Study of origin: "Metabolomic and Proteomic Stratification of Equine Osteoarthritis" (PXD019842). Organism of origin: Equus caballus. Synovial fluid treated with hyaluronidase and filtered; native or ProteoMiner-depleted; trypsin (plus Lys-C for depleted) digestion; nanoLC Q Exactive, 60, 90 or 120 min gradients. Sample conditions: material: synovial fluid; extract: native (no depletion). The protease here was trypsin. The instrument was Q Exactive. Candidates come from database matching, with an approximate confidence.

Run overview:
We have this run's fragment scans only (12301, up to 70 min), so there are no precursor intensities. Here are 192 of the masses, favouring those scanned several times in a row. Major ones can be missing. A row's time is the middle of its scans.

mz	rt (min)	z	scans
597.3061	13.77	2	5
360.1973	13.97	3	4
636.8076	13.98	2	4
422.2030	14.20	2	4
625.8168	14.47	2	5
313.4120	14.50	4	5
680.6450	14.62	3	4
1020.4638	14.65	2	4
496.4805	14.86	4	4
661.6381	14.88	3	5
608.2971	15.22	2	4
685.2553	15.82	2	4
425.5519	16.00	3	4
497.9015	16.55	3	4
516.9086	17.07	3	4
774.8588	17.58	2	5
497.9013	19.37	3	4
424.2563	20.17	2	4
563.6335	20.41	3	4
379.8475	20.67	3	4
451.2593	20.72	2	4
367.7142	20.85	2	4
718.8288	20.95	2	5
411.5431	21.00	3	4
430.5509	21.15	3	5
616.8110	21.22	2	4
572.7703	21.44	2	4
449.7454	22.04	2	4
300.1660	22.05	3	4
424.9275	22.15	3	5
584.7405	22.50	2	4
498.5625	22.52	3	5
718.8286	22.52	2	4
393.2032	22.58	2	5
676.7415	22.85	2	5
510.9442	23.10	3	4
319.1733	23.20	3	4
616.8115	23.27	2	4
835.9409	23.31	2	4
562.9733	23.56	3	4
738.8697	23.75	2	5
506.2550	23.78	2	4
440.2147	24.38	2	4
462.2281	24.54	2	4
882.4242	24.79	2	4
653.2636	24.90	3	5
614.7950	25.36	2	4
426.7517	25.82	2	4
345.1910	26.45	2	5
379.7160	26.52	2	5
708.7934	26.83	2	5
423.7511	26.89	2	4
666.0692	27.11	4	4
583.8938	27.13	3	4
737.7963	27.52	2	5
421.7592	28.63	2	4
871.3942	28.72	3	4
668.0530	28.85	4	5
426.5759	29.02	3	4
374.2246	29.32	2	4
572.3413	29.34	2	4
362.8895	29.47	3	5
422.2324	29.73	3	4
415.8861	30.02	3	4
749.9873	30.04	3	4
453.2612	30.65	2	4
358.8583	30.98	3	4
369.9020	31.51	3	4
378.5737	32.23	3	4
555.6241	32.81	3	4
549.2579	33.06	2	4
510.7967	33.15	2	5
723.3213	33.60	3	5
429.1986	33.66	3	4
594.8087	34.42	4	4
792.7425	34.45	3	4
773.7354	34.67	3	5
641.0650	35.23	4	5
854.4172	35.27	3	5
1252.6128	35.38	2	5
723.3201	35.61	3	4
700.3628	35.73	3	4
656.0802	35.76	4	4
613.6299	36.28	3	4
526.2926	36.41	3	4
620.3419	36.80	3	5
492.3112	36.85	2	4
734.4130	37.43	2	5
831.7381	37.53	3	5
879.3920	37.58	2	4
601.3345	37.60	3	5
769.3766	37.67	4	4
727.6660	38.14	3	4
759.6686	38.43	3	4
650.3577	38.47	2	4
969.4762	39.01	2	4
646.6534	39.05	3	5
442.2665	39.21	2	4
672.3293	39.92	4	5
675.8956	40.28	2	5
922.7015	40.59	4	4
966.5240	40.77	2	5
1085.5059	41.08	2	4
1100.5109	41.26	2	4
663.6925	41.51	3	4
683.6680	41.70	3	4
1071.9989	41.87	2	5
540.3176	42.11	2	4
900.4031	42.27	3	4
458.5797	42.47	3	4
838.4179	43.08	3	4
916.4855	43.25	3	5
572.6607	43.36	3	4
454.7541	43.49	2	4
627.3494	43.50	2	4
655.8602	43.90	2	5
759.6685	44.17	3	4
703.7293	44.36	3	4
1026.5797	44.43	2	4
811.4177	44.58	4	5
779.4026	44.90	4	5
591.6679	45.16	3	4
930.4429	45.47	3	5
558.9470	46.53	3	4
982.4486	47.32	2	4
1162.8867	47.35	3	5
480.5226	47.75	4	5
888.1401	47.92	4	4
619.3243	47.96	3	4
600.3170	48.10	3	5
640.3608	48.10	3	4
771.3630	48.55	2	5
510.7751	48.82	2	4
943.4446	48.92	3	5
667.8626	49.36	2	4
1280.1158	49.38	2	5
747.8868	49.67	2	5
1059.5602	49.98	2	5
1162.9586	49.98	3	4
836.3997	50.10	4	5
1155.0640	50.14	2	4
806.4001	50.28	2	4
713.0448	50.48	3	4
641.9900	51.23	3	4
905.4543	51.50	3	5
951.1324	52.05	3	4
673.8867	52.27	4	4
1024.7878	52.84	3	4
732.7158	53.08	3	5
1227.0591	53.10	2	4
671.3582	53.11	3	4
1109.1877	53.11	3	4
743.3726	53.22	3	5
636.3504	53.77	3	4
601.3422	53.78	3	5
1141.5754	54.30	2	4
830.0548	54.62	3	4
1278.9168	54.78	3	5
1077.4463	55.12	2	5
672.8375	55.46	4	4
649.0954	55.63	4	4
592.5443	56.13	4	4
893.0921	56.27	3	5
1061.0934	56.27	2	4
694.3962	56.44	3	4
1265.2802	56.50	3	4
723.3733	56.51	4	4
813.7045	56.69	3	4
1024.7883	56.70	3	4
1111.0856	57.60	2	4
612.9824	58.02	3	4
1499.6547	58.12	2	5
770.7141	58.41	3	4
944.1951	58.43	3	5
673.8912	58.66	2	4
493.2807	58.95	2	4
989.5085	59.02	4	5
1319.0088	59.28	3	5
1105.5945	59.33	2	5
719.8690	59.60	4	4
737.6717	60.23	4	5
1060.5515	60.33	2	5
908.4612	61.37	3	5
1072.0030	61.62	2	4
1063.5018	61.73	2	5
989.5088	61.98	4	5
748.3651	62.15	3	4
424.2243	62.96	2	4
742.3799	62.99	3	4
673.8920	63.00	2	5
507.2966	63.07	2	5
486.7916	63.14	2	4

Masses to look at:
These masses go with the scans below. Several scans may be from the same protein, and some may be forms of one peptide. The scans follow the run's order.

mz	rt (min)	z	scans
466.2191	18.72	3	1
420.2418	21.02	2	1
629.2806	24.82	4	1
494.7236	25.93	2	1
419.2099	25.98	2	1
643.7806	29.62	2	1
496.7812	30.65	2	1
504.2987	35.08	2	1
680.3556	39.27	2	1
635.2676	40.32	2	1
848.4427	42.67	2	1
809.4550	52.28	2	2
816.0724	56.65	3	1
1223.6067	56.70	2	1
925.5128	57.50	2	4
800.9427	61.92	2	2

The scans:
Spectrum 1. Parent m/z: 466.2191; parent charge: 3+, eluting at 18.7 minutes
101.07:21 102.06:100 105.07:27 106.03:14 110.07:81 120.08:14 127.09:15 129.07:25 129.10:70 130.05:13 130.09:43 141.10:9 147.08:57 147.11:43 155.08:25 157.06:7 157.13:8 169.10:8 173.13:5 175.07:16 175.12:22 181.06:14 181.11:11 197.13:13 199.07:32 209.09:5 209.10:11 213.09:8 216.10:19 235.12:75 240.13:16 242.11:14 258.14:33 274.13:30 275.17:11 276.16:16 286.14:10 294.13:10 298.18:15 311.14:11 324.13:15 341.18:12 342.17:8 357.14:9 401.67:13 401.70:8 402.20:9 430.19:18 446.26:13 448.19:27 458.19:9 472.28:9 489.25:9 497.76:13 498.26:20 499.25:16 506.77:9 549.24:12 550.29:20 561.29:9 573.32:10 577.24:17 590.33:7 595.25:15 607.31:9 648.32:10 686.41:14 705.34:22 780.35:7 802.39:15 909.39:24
Suggested sequence: HPGSSEPGSDGLQ(+0.98)K, fairly high
Source protein: Fibrinogen alpha chain (FGA, A0A3Q2HTG2)
Fragment matches: y1 +K (147.11), y2 +Q(+0.98) (276.16), y4 +GL (446.26), y5 +D (561.29), y6 +S (648.32), y7 +G (705.34), y8 +P (802.39), y8 2+ (401.70), b2 +HP (235.12), b6 (595.25), y1-H2O (129.10), y1-NH3 (130.09), y2-H2O (258.14), b3-H2O (274.13), b5-H2O (448.19), b6-H2O (577.24), int(PGS) (242.11), int(DGL) (286.14), int(PGSD) (357.14), int(PGSSE) (458.19), imm. E (102.06), imm. H (110.07)

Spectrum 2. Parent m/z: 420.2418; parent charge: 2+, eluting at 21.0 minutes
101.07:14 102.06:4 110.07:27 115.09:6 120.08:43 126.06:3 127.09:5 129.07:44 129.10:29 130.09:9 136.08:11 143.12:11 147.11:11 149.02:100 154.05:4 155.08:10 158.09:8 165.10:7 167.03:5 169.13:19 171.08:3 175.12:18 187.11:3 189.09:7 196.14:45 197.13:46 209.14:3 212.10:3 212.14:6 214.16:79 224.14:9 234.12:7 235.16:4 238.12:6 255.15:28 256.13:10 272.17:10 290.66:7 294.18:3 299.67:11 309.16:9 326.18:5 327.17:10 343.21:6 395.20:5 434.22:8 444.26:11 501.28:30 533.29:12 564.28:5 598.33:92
Suggested sequence: QIPGTAPR, high
Source protein: a variant or close relative of Immmunoglobulin lambda light chain variable region (IGL, A0A0A1E6K4)
Fragment matches: y1 +R (175.12), y2 +P (272.17), y3 +A (343.21), y4 +T (444.26), y5 +G (501.28), y6 +P (598.33), y6 2+ (299.67), y1-NH3 (158.09), y2-NH3 (255.15), y3-NH3 (326.18), y6-H2O 2+ (290.66), b2-H2O (224.14), a1 (101.07), a2 (214.16), int(PGT-H2O) (238.12), int(PGT) (256.13), int(PGTA) (327.17)

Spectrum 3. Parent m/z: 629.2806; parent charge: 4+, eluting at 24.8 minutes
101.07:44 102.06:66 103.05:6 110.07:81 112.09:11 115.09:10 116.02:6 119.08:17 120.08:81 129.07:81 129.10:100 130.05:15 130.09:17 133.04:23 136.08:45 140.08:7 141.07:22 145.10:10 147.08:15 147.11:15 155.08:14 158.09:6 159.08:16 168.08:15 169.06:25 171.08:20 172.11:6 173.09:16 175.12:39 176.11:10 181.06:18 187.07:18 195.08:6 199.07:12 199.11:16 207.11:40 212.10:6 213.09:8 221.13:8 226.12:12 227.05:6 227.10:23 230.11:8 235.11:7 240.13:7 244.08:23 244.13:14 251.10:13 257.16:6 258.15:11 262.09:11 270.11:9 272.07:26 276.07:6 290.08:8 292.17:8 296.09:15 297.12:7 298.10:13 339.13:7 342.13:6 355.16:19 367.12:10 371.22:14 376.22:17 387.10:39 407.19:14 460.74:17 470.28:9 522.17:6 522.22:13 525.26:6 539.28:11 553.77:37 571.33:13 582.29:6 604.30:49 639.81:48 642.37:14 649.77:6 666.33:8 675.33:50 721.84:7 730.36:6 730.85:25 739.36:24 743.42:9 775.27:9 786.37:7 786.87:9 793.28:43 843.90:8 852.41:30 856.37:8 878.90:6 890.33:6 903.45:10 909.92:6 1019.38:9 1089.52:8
Suggested sequence: EC(+57.02)DYKDPEQAATGEC(+57.02)TATVGRR, high
Source protein: Thiol proteinase inhibitor (KNG1, A0A5F5PUE2)
Fragment matches: y1 +R (175.12), y3 3+ +GR (130.09), y8 2+ (460.74), y9 2+ +E (525.26), y10 2+ +G (553.77), y11 2+ +T (604.30), y12 2+ +A (639.81), y13 2+ +A (675.33), y14 2+ +Q (739.36), y16 2+ +PE (852.41), y17 2+ +D (909.92), b2 +EC(+57.02) (290.08), y1-NH3 (158.09), y3-NH3 (371.22), y4-NH3 (470.28), y5-NH3 (571.33), y6-NH3 (642.37), y7-NH3 (743.42), y8-NH3 (903.45), y10-NH3 (1089.52), y13-H2O 2+ (666.33), y14-H2O 2+ (730.36), y14-NH3 2+ (730.85), y16-NH3 2+ (843.90), b2-H2O (272.07), b3-H2O (387.10), b6-H2O (793.28), b7-H2O (890.33), b8-H2O (1019.38), a1 (102.06), a2 (262.09), int(ATG-H2O) (212.10), int(AAT-H2O) (226.12), int(ATG) (230.11), int(TVG-H2O) (240.13), int(AAT) (244.13), int(TVG) (258.15), int(DPE) (342.13), int(PEQ) (355.16), int(DYK) (407.19), int(DYKD) (522.22), imm. Q (101.07), imm. R-NH3 (112.09), imm. C(cam) (133.04), imm. Y (136.08)

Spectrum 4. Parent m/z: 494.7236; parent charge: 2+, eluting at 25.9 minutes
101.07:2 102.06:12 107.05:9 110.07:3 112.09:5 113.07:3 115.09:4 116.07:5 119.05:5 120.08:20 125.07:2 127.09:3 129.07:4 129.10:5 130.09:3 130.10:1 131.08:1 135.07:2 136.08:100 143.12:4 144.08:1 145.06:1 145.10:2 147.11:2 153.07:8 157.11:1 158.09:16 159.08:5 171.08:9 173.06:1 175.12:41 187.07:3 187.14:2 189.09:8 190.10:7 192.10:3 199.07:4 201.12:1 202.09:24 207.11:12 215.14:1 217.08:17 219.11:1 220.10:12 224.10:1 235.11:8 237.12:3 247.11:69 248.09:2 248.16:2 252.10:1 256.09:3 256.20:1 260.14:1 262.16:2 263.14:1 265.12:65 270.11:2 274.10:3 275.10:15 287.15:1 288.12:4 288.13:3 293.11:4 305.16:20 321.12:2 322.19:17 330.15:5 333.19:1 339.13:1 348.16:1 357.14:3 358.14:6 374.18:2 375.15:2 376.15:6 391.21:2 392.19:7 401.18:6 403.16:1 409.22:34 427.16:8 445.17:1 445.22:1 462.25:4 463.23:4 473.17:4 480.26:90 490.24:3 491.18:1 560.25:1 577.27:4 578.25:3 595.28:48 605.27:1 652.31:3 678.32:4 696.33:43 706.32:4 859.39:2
Suggested sequence: EYTDASFR, high
Source protein: Ceruloplasmin (CP, F6PQ46)
Fragment matches: y1 +R (175.12), y2 +F (322.19), y3 +S (409.22), y4 +A (480.26), y5 +D (595.28), y6 +T (696.33), y7 +Y (859.39), b2 +EY (293.11), y1-H2O (157.11), y1-NH3 (158.09), y2-NH3 (305.16), y3-H2O (391.21), y3-NH3 (392.19), y4-H2O (462.25), y4-NH3 (463.23), y5-H2O (577.27), y5-NH3 (578.25), y6-H2O (678.32), b2-H2O (275.10), b3-H2O (376.15), b4-H2O (491.18), a1 (102.06), a2 (265.12), int(AS-CO) (131.08), int(AS) (159.08), int(DA) (187.07), int(TD-CO) (189.09), int(TD-H2O) (199.07), int(SF-CO) (207.11), int(TD) (217.08), int(SF) (235.11), int(DAS-H2O) (256.09), int(TDA-H2O) (270.11), int(DAS) (274.10), int(TDA) (288.12), int(TDAS) (375.15), imm. R-NH3 (112.09), imm. F (120.08), imm. Y (136.08)

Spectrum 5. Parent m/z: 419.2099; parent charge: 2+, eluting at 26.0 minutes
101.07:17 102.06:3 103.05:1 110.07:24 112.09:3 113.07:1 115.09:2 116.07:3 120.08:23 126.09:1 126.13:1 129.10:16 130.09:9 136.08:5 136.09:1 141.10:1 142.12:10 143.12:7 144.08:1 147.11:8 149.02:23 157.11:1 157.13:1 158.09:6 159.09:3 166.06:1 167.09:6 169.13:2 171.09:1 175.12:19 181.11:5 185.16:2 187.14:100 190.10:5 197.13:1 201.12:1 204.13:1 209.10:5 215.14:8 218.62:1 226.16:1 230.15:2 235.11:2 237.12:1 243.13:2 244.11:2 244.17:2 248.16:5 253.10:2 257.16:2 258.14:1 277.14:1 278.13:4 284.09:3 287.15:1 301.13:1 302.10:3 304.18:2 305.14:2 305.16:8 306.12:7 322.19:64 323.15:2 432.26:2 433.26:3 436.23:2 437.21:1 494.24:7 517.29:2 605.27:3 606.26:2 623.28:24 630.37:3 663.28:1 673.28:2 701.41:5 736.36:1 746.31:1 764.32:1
Suggested sequence: TIEGDFR, high
Source protein: Aggrecan core protein (ACAN, F7C3C6)
Fragment matches: y1 +R (175.12), y2 +F (322.19), y3 +D (437.21), y4 +G (494.24), y5 +E (623.28), y6 +I (736.36), b2 +TI (215.14), y1-H2O (157.11), y1-NH3 (158.09), y2-H2O (304.18), y2-NH3 (305.16), y5-H2O (605.27), y5-NH3 (606.26), b2-H2O (197.13), a2 (187.14), int(IE) (243.13), int(EGD-H2O) (284.09), int(EGD) (302.10), imm. E (102.06), imm. R-NH3 (112.09), imm. F (120.08)

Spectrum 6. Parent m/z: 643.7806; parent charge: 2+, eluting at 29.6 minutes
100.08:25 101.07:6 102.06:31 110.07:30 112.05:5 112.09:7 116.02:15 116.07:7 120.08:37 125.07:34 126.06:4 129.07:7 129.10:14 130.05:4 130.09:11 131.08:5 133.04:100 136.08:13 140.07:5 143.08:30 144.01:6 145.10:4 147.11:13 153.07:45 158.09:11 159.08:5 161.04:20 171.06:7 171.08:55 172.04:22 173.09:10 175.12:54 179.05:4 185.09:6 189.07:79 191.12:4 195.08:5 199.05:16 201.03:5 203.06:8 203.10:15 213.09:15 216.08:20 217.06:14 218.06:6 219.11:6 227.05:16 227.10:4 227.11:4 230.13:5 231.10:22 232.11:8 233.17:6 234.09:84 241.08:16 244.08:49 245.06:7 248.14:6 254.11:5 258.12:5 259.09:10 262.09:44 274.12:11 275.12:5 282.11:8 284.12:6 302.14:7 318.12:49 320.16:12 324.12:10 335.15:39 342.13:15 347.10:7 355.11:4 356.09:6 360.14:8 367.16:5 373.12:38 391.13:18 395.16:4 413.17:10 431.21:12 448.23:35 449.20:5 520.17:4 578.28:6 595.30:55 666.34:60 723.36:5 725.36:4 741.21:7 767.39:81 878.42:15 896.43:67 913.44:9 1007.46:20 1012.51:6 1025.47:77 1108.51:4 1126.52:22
Suggested sequence: C(+57.02)TEETAFIC(+57.02)R, high
Source protein: Plasminogen (PLG, A0A9L0SQ87)
Fragment matches: y1 +R (175.12), y2 +C(+57.02) (335.15), y3 +I (448.23), y4 +F (595.30), y5 +A (666.34), y6 +T (767.39), y7 +E (896.43), y8 +E (1025.47), y9 +T (1126.52), b2 +C(+57.02)T (262.09), b3 +E (391.13), b4 +E (520.17), y1-NH3 (158.09), y2-NH3 (318.12), y3-NH3 (431.21), y7-H2O (878.42), y8-H2O (1007.46), y9-H2O (1108.51), b2-H2O (244.08), b3-H2O (373.12), a1 (133.04), a2 (234.09), int(TA-CO) (145.10), int(TA) (173.09), int(AF-CO) (191.12), int(TE-CO) (203.10), int(TE-H2O) (213.09), int(AF) (219.11), int(TE) (231.10), int(EE-H2O) (241.08), int(EE) (259.09), int(IC(+57.02)) (274.12), int(ETA-H2O) (284.12), int(ETA) (302.14), int(TAF) (320.16), int(TEE-H2O) (342.13), int(TEE) (360.14), int(ETAF) (449.20), imm. E (102.06), imm. R-NH3 (112.09), imm. F (120.08)

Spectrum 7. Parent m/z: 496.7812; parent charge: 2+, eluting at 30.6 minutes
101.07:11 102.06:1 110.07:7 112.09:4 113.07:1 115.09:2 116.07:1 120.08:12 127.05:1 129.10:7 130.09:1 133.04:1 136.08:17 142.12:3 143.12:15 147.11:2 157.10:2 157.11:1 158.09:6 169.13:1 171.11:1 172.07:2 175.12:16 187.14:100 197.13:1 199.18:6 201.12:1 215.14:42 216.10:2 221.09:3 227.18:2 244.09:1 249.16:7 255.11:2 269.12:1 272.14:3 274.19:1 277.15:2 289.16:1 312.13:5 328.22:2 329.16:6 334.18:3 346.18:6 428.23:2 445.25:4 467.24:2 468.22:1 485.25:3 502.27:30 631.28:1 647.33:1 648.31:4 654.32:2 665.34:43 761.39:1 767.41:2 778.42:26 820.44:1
Suggested sequence: TLIYGGNVR, high
Source protein: a variant or close relative of Immmunoglobulin lambda light chain variable region (IGL, A0A0A1E6K4)
Fragment matches: y1 +R (175.12), y2 +V (274.19), y4 +GN (445.25), y5 +G (502.27), y6 +Y (665.34), y7 +I (778.42), b2 +TL (215.14), b3 +I (328.22), y1-H2O (157.11), y1-NH3 (158.09), y4-NH3 (428.23), y5-NH3 (485.25), y6-NH3 (648.31), y7-NH3 (761.39), b2-H2O (197.13), a2 (187.14), int(GN) (172.07), int(LI-CO) (199.18), int(YG) (221.09), int(LI) (227.18), int(IY-CO) (249.16), int(IY) (277.15), int(IYG) (334.18), imm. R-NH3 (112.09), imm. Y (136.08)

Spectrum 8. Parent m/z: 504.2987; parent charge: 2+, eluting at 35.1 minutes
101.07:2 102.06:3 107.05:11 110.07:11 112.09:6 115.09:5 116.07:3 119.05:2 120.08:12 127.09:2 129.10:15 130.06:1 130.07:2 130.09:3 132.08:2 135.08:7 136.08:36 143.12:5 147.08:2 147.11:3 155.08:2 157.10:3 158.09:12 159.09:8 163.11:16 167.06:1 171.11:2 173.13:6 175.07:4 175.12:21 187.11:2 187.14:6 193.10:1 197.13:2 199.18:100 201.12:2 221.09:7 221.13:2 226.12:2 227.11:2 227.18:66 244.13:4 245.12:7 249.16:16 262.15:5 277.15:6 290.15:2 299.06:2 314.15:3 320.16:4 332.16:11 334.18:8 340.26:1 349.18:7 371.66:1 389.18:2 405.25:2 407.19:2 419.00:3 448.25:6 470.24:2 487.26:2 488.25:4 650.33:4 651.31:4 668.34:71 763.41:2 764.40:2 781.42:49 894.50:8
Suggested sequence: LLIYGVSSR, high
Source protein: Ig-like domain-containing protein (F6YZK3)
Fragment matches: y1 +R (175.12), y2 +S (262.15), y3 +S (349.18), y4 +V (448.25), y6 +YG (668.34), y7 +I (781.42), y8 +L (894.50), b2 +LL (227.18), b3 +I (340.26), y1-NH3 (158.09), y2-NH3 (245.12), y3-NH3 (332.16), y5-H2O (487.26), y5-NH3 (488.25), y6-H2O (650.33), y6-NH3 (651.31), y7-H2O (763.41), y7-NH3 (764.40), a2 (199.18), int(GV-CO) (129.10), int(SS-CO) (147.08), int(GV) (157.10), int(SS) (175.07), int(VS) (187.11), int(YG-CO) (193.10), int(YG) (221.09), int(GVS-H2O) (226.12), int(GVS) (244.13), int(IY-CO) (249.16), int(IY) (277.15), int(YGV) (320.16), int(IYG) (334.18), int(YGVS) (407.19), imm. R-NH3 (112.09), imm. Y (136.08)

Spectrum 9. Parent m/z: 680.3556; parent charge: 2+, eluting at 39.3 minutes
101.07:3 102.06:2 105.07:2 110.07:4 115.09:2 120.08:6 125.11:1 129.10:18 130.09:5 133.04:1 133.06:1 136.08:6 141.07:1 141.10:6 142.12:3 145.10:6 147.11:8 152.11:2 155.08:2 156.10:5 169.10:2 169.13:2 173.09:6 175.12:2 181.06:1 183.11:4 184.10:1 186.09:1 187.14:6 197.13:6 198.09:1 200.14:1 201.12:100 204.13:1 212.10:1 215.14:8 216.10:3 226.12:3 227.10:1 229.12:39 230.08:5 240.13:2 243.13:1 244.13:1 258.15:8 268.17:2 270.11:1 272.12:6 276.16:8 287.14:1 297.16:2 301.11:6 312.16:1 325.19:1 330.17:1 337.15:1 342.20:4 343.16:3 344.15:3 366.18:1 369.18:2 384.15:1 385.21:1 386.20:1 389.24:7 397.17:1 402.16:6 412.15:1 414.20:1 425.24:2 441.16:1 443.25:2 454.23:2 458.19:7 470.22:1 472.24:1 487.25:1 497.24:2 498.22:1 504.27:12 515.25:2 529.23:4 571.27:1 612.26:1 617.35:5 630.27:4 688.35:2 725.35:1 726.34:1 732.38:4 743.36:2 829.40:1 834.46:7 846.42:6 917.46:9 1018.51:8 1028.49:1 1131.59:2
Suggested sequence: DILTANDIDIEK, high
Source protein: Apolipoprotein D (APOD, A0A9L0SZP4)
Fragment matches: y1 +K (147.11), y2 +E (276.16), y3 +I (389.24), y4 +D (504.27), y5 +I (617.35), y6 +D (732.38), y7 +N (846.42), y8 +A (917.46), y9 +T (1018.51), y10 +L (1131.59), b2 +DI (229.12), b3 +L (342.20), b4 +T (443.25), b7 +AND (743.36), y1-H2O (129.10), y1-NH3 (130.09), y2-H2O (258.15), y7-NH3 (829.40), b4-H2O (425.24), b7-H2O (725.35), a2 (201.12), int(TA-CO) (145.10), int(TA-H2O) (155.08), int(TA) (173.09), int(AN) (186.09), int(LT-CO) (187.14), int(LT-H2O) (197.13), int(LT) (215.14), int(ND) (230.08), int(IE) (243.13), int(TAN) (287.14), int(AND) (301.11), int(NDI) (343.16), int(DID) (344.15), int(TAND) (402.16), int(ANDI) (414.20), int(NDID) (458.19), imm. E (102.06)

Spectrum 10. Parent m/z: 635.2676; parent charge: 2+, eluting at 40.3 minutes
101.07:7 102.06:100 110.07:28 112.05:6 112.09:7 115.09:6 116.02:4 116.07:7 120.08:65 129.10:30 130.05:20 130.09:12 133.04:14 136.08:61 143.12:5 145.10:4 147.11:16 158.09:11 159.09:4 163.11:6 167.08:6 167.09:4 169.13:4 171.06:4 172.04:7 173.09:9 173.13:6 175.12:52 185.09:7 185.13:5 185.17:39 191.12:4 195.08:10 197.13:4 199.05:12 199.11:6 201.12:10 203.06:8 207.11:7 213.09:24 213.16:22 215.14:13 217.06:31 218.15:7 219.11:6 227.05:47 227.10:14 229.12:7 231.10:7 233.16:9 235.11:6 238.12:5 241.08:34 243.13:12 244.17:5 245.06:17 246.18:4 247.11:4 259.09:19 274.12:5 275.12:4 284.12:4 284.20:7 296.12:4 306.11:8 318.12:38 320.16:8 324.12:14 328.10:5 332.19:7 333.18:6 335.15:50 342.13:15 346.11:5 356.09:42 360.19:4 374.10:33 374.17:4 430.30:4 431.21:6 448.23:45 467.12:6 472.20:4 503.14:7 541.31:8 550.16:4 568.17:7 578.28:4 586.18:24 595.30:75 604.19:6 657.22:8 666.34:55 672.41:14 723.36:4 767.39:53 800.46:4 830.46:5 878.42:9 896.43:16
Compared with scan 6, the neutral mass is about 17.03 Da lighter. Recurring here: that scan's y1, y2, y3, y4, y5, y6 and y7. Shifted by that mass: that scan's b2 to 245.06, b3 to 374.10, b4 to 503.14.
Suggested sequence: C(+39.99)TEETAFIC(+57.02)R, medium
Source protein: Plasminogen (PLG, A0A9L0SQ87), if the peptide is right
Fragment matches: y1 +R (175.12), y2 +C(+57.02) (335.15), y3 +I (448.23), y4 +F (595.30), y5 +A (666.34), y6 +T (767.39), y7 +E (896.43), b2 +C(+39.99)T (245.06), b3 +E (374.10), b4 +E (503.14), b5 +T (604.19), y1-NH3 (158.09), y2-NH3 (318.12), y3-NH3 (431.21), y4-NH3 (578.28), y7-H2O (878.42), b2-H2O (227.05), b3-H2O (356.09), b5-H2O (586.18), b6-H2O (657.22), a1 (116.02), a2 (217.06), a3 (346.11), int(TA-CO) (145.10), int(TA) (173.09), int(AF-CO) (191.12), int(TE-H2O) (213.09), int(AF) (219.11), int(TE) (231.10), int(EE-H2O) (241.08), int(EE) (259.09), int(IC(+57.02)) (274.12), int(TAF) (320.16), imm. E (102.06), imm. R-NH3 (112.09), imm. F (120.08), imm. C(cam) (133.04)

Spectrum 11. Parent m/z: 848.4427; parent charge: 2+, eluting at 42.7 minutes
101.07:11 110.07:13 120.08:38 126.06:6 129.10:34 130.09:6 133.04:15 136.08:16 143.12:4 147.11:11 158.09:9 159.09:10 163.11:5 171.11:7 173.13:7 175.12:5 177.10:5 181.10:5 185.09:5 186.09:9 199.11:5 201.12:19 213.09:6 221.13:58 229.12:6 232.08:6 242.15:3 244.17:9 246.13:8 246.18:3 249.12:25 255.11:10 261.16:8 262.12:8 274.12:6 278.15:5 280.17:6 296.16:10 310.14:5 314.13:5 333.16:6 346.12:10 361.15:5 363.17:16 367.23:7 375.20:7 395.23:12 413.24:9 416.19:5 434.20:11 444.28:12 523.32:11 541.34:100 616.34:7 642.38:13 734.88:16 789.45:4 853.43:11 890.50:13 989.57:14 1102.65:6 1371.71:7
Suggested sequence: TFNAC(+57.02)IVTFTPPTVK, high
Source protein: Immunoglobulin heavy constant epsilon (IGHE, A0A9L0S2W4)
Fragment matches: y1 +K (147.11), y2 +V (246.18), y4 +PT (444.28), y5 +P (541.34), y6 +T (642.38), y7 +F (789.45), y7 2+ (395.23), y8 +T (890.50), y9 +V (989.57), y10 +I (1102.65), b2 +TF (249.12), b3 +N (363.17), b4 +A (434.20), y1-H2O (129.10), y1-NH3 (130.09), y5-H2O (523.32), b4-H2O (416.19), a2 (221.13), int(NA-CO) (158.09), int(TP-CO) (171.11), int(VT-CO) (173.13), int(TP-H2O) (181.10), int(NA) (186.09), int(TP) (199.11), int(VT) (201.12), int(AC(+57.02)) (232.08), int(C(+57.02)I-CO) (246.13), int(FN) (262.12), int(C(+57.02)I) (274.12), int(TPP-H2O) (278.15), int(TPP) (296.16), int(FNA) (333.16), int(NAC(+57.02)) (346.12), imm. F (120.08), imm. C(cam) (133.04)
Apparently also in the isolation window: DLPPDTTLLDLQNNK [z=2] - b2 (229.12), y2 (261.16), y3 (375.20), y5 (616.34), b8 (853.43), y12 (1371.71)

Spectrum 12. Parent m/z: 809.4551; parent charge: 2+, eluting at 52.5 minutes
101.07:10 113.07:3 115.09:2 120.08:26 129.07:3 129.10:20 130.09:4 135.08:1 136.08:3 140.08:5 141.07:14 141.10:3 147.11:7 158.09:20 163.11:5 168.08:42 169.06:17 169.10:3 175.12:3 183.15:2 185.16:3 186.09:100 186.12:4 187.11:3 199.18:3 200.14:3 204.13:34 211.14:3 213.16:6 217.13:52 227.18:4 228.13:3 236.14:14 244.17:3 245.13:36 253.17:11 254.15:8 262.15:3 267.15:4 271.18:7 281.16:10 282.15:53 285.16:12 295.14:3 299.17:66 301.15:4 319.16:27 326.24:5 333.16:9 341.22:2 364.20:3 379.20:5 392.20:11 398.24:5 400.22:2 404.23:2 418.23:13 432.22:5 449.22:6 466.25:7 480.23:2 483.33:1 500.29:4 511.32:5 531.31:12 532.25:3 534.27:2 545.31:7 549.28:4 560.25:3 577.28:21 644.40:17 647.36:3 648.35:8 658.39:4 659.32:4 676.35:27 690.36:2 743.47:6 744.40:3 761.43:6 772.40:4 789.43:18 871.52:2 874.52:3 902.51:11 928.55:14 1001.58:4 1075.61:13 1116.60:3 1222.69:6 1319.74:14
Suggested sequence: QGIPFFGQVLLVDGK, high
Source protein: Alpha-2-macroglobulin (A2M, F6RI47)
Fragment matches: y1 +K (147.11), y2 +G (204.13), y3 +D (319.16), y4 +V (418.23), y5 +L (531.31), y6 +L (644.40), y7 +V (743.47), y8 +Q (871.52), y9 +G (928.55), y10 +F (1075.61), y11 +F (1222.69), y12 +P (1319.74), b2 +QG (186.09), b3 +I (299.17), b6 +PFF (690.36), y1-H2O (129.10), y1-NH3 (130.09), y2-H2O (186.12), y2-NH3 (187.11), y3-H2O (301.15), y4-H2O (400.22), b2-H2O (168.08), b2-NH3 (169.06), b3-H2O (281.16), b3-NH3 (282.15), b4-NH3 (379.20), a1 (101.07), a2 (158.09), a3 (271.18), int(IP-CO) (183.15), int(VL-CO) (185.16), int(LL-CO) (199.18), int(QV-CO) (200.14), int(IP) (211.14), int(VL) (213.16), int(PF-CO) (217.13), int(LL) (227.18), int(QV) (228.13), int(PF) (245.13), int(FF-CO) (267.15), int(GQV) (285.16), int(FF) (295.14), int(VLL) (326.24), int(FGQ) (333.16), int(QVL) (341.22), int(PFF) (392.20), int(GQVL) (398.24), int(FGQV) (432.22), int(PFFG) (449.22), int(FFGQ) (480.23), int(PFFGQ) (577.28), int(PFFGQV) (676.35), imm. F (120.08)

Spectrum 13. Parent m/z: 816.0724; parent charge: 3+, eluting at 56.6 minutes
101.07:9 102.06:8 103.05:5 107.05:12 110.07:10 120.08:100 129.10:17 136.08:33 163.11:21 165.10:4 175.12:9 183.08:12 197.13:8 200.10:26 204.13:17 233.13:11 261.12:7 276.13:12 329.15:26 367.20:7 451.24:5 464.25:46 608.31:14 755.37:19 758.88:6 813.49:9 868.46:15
Suggested sequence: AQEIFGSDENLVFQLFGSPYGK, fairly high
Source protein: Transferrin (TF, F6PKE1)
Fragment matches: y2 +GK (204.13), y3 +Y (367.20), y4 +P (464.25), y6 +GS (608.31), y7 +F (755.37), y8 +L (868.46), b2 +AQ (200.10), b3 +E (329.15), y1-H2O (129.10), b2-NH3 (183.08), int(PY-CO) (233.13), int(PY) (261.12), int(FQ) (276.13), imm. Q (101.07), imm. E (102.06), imm. F (120.08), imm. Y (136.08)

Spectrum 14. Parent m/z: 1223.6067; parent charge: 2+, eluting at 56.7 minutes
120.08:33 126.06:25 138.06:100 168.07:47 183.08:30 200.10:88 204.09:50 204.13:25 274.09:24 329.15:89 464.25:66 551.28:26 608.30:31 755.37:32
The same neutral mass as scan 13, at another charge and at about the same time. The peaks in common include scan 13's b2, b3, y2, y4, y6 and y7.
Suggested sequence: AQEIFGSDENLVFQLFGSPYGK, fairly high
Source protein: Transferrin (TF, F6PKE1)
Fragment matches: y2 +GK (204.13), y4 +PY (464.25), y5 +S (551.28), y6 +G (608.30), y7 +F (755.37), b2 +AQ (200.10), b3 +E (329.15), b2-NH3 (183.08), imm. F (120.08)

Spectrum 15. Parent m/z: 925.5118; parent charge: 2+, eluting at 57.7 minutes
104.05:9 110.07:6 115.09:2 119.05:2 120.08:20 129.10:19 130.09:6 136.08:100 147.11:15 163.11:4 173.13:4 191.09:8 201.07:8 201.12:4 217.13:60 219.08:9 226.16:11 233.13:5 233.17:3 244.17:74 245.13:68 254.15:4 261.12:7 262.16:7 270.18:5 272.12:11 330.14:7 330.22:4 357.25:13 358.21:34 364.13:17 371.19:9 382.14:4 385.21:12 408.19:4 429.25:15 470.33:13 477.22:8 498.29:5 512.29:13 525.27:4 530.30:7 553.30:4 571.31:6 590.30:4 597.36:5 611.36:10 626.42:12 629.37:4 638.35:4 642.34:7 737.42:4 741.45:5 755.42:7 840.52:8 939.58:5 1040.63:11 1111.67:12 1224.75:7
Suggested sequence: MSYPFLATVVDGVLLPK, high
Source protein: Carboxylic ester hydrolase (LOC100050685, A0A9L0SFT5)
Fragment matches: y1 +K (147.11), y2 +P (244.17), y3 +L (357.25), y4 +L (470.33), y6 +GV (626.42), y7 +D (741.45), y8 +V (840.52), y9 +V (939.58), y10 +T (1040.63), y11 +A (1111.67), y12 +L (1224.75), b2 +MS (219.08), b3 +Y (382.14), y1-H2O (129.10), y1-NH3 (130.09), y2-H2O (226.16), b2-H2O (201.07), b3-H2O (364.13), a2 (191.09), int(TV-CO) (173.13), int(TV) (201.12), int(PF-CO) (217.13), int(YP-CO) (233.13), int(PF) (245.13), int(YP) (261.12), int(GVL) (270.18), int(VDG) (272.12), int(PFL) (358.21), int(VVDG) (371.19), int(DGVL) (385.21), int(YPF) (408.19), int(PFLA) (429.25), int(PFLAT) (530.30), int(PFLATV) (629.37), imm. M (104.05), imm. F (120.08), imm. Y (136.08)

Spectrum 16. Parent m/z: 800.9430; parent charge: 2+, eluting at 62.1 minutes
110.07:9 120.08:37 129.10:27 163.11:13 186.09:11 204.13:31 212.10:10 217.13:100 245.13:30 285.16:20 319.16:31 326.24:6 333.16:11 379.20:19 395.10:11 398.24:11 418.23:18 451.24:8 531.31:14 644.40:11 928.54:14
Against scan 12, this peptide measures about 17.02 Da lighter. Recurring here: that scan's y2, y3, y4, y5, y6 and y9.
Suggested sequence: (-17.03)-QGIPFFGQVLLVDGK, high
Source protein: Alpha-2-macroglobulin (A2M, F6RI47)
Fragment matches: y2 +GK (204.13), y3 +D (319.16), y4 +V (418.23), y5 +L (531.31), y6 +L (644.40), y9 +GQV (928.54), b4 (379.20), y1-H2O (129.10), int(GQV) (285.16), int(VLL) (326.24), int(FGQ) (333.16), int(GQVL) (398.24), imm. F (120.08)

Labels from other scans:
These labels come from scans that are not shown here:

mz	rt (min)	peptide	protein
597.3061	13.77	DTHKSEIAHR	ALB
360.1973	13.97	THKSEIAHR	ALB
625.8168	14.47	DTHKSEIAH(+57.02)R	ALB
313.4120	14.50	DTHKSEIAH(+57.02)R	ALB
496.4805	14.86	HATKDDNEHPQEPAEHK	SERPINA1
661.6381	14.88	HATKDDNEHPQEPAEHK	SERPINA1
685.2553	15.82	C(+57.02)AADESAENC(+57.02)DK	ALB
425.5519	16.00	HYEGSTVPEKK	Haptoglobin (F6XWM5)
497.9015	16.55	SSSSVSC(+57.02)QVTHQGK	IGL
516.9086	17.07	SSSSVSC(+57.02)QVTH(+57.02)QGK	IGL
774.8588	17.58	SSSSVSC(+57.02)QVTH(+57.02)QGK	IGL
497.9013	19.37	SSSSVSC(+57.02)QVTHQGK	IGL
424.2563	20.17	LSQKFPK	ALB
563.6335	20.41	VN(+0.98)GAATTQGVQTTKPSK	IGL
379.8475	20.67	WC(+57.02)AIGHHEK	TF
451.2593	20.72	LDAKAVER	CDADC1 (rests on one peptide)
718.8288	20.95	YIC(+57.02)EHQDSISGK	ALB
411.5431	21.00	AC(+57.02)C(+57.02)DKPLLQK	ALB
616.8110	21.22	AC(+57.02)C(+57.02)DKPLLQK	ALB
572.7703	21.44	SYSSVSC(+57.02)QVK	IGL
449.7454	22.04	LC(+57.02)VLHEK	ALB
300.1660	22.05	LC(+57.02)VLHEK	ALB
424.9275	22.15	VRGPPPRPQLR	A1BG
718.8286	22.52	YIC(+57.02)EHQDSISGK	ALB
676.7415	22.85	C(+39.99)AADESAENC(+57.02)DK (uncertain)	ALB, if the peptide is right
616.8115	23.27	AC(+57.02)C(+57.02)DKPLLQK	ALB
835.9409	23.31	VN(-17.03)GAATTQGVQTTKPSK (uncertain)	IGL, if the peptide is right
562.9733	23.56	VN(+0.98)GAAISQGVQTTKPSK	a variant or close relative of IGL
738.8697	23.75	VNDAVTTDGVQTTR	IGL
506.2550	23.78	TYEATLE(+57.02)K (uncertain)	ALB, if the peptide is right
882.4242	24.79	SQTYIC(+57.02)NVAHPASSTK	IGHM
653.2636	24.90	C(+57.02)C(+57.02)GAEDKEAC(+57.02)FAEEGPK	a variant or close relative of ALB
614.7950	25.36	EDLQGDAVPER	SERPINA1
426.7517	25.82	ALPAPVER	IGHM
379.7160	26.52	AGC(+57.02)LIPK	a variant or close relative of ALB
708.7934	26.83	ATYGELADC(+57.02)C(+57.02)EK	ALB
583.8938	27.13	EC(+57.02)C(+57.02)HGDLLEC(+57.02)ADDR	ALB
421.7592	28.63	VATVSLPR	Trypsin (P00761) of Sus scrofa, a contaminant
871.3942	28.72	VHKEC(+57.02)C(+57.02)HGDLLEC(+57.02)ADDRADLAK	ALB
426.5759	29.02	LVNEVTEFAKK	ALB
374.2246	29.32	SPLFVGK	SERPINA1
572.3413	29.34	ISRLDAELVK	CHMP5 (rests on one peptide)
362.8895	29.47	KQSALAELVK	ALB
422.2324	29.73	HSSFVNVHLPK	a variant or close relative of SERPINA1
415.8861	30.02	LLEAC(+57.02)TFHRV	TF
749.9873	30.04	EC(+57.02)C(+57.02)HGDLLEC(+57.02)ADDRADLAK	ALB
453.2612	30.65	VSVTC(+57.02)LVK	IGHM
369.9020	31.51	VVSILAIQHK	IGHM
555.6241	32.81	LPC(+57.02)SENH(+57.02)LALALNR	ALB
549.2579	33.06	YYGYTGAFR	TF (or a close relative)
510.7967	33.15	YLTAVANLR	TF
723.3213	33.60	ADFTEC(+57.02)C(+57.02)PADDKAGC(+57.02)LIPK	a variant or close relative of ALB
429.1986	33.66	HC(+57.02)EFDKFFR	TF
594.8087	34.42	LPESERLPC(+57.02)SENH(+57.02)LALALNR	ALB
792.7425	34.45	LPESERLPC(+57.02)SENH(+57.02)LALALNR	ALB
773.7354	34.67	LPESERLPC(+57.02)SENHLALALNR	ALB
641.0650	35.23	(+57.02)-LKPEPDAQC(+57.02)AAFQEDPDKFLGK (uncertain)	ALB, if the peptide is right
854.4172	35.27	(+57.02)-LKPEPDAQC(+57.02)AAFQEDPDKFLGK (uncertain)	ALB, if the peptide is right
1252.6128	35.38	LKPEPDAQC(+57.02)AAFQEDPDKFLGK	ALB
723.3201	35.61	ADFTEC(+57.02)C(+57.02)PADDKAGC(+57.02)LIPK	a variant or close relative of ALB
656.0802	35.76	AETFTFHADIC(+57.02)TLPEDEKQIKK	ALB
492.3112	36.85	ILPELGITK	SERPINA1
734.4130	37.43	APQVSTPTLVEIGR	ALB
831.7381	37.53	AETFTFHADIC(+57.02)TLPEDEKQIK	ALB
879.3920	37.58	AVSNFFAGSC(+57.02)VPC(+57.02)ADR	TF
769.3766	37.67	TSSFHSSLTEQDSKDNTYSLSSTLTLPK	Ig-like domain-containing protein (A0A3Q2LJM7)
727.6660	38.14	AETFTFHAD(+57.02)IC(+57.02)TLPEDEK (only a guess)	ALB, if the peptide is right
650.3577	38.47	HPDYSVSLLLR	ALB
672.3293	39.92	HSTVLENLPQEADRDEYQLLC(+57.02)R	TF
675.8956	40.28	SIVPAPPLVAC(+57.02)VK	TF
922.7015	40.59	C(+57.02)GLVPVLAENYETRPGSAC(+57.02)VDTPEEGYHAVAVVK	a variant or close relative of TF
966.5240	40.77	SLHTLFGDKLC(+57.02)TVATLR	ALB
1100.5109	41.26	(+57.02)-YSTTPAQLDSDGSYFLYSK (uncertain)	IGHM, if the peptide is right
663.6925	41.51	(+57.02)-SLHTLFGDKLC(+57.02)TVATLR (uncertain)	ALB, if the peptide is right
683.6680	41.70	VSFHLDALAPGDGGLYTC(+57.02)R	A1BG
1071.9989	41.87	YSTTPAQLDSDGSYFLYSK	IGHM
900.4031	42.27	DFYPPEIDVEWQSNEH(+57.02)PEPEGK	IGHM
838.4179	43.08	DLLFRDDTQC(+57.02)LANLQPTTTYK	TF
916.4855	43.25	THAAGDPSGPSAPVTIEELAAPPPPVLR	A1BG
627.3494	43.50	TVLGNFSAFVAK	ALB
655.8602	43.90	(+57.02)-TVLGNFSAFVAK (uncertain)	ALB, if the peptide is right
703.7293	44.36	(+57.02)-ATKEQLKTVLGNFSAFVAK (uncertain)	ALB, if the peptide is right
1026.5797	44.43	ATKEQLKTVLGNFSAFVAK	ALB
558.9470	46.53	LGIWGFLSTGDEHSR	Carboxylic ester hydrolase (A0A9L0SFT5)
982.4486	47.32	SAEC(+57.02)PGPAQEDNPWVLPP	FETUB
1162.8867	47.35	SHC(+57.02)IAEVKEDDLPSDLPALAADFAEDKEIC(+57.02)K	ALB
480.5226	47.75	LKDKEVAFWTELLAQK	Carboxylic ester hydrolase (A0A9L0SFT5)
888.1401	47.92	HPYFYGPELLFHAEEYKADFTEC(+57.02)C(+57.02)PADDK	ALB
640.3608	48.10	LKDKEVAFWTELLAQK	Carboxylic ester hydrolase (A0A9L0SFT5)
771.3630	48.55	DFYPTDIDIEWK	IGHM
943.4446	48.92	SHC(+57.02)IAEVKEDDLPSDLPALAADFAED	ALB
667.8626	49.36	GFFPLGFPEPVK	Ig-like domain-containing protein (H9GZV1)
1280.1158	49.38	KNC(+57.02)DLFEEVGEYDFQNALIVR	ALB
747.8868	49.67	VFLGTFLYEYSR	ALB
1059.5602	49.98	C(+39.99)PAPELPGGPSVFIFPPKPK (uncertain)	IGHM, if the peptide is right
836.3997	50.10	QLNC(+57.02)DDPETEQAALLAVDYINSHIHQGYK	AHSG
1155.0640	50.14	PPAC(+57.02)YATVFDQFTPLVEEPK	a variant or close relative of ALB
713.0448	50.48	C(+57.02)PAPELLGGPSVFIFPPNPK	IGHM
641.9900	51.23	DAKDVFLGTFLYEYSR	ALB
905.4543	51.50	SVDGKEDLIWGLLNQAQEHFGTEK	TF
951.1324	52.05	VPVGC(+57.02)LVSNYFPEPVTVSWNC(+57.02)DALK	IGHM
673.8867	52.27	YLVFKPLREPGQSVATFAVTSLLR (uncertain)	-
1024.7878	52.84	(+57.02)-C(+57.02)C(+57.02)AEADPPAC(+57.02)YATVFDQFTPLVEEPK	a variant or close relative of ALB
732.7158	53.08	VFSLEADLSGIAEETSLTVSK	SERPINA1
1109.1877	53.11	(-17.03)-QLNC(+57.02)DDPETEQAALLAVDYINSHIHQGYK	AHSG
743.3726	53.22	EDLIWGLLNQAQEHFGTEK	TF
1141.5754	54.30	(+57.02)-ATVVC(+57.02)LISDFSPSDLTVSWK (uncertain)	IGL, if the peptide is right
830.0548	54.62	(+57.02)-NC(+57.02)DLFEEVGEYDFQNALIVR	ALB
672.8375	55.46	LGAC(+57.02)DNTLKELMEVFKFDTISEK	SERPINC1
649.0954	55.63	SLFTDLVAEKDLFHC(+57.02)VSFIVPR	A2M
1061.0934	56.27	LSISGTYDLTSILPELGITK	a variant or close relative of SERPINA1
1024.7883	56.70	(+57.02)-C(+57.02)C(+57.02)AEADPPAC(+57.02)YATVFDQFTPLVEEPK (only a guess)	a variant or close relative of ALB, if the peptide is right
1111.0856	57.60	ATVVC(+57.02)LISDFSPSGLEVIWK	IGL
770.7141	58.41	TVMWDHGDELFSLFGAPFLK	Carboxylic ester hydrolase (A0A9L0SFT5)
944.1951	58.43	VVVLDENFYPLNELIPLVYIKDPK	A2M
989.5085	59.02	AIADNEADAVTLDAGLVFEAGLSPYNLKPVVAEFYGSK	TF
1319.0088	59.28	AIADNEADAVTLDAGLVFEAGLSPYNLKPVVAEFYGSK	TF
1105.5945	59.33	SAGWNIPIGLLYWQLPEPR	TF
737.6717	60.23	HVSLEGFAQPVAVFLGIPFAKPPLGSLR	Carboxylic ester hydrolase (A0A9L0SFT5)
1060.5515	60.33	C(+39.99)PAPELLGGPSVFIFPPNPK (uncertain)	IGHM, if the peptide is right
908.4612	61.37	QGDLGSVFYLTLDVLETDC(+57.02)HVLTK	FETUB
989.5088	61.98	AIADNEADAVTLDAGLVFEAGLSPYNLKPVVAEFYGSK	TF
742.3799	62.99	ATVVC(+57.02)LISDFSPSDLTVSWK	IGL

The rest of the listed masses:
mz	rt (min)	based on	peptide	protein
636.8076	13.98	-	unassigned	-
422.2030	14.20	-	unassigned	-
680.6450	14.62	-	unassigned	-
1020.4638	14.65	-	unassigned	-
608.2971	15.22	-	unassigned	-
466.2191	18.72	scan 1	HPGSSEPGSDGLQ(+0.98)K	FGA
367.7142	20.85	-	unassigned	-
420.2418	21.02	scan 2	QIPGTAPR	a variant or close relative of IGL
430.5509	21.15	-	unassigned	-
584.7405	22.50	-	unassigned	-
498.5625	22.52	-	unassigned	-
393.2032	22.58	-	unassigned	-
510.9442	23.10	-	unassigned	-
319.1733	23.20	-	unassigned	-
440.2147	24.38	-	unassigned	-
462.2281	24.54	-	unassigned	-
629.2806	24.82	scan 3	EC(+57.02)DYKDPEQAATGEC(+57.02)TATVGRR	KNG1
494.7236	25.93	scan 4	EYTDASFR	Ceruloplasmin (F6PQ46)
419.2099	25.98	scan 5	TIEGDFR	ACAN
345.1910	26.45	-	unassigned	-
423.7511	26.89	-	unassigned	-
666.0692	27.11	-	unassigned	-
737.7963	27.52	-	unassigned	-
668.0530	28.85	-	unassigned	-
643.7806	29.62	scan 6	C(+57.02)TEETAFIC(+57.02)R	PLG
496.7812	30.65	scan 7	TLIYGGNVR	a variant or close relative of IGL
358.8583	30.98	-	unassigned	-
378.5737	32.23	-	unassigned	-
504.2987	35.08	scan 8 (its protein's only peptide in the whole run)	LLIYGVSSR	Ig-like domain-containing protein (F6YZK3) (rests on one peptide)
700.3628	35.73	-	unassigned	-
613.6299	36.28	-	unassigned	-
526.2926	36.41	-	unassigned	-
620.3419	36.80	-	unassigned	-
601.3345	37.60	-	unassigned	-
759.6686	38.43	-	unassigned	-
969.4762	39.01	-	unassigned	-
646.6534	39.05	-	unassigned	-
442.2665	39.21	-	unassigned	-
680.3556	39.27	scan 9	DILTANDIDIEK	APOD
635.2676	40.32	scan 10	C(+39.99)TEETAFIC(+57.02)R (uncertain)	PLG, if the peptide is right
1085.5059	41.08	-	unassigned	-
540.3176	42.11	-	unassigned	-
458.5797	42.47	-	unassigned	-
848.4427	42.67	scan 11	TFNAC(+57.02)IVTFTPPTVK	IGHE
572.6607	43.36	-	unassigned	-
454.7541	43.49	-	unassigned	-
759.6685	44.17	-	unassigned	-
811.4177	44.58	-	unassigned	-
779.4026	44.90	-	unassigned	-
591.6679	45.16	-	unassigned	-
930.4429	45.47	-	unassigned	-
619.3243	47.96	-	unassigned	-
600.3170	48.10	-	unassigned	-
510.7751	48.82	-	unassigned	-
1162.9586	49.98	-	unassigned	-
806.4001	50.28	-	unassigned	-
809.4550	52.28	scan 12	QGIPFFGQVLLVDGK	A2M
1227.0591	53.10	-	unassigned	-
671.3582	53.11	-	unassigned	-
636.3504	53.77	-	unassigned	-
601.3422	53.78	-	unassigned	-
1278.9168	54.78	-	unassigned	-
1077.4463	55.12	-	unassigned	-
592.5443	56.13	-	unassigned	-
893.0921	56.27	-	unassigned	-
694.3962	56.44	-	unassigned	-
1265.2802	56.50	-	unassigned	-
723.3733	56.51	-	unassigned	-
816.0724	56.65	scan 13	AQEIFGSDENLVFQLFGSPYGK	Transferrin (F6PKE1)
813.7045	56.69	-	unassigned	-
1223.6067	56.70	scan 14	AQEIFGSDENLVFQLFGSPYGK	Transferrin (F6PKE1)
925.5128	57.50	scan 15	MSYPFLATVVDGVLLPK	Carboxylic ester hydrolase (A0A9L0SFT5)
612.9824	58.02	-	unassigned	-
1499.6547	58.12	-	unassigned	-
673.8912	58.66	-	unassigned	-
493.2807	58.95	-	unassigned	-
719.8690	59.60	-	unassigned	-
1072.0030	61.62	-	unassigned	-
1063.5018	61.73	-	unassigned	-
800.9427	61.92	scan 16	(-17.03)-QGIPFFGQVLLVDGK	A2M
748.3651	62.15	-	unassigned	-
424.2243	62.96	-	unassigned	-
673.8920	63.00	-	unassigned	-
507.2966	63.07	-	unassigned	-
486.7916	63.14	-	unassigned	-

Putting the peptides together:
- Scans 2 and 7: 2 peptides of Immmunoglobulin lambda light chain variable region (IGL, A0A0A1E6K4) or of its close relatives.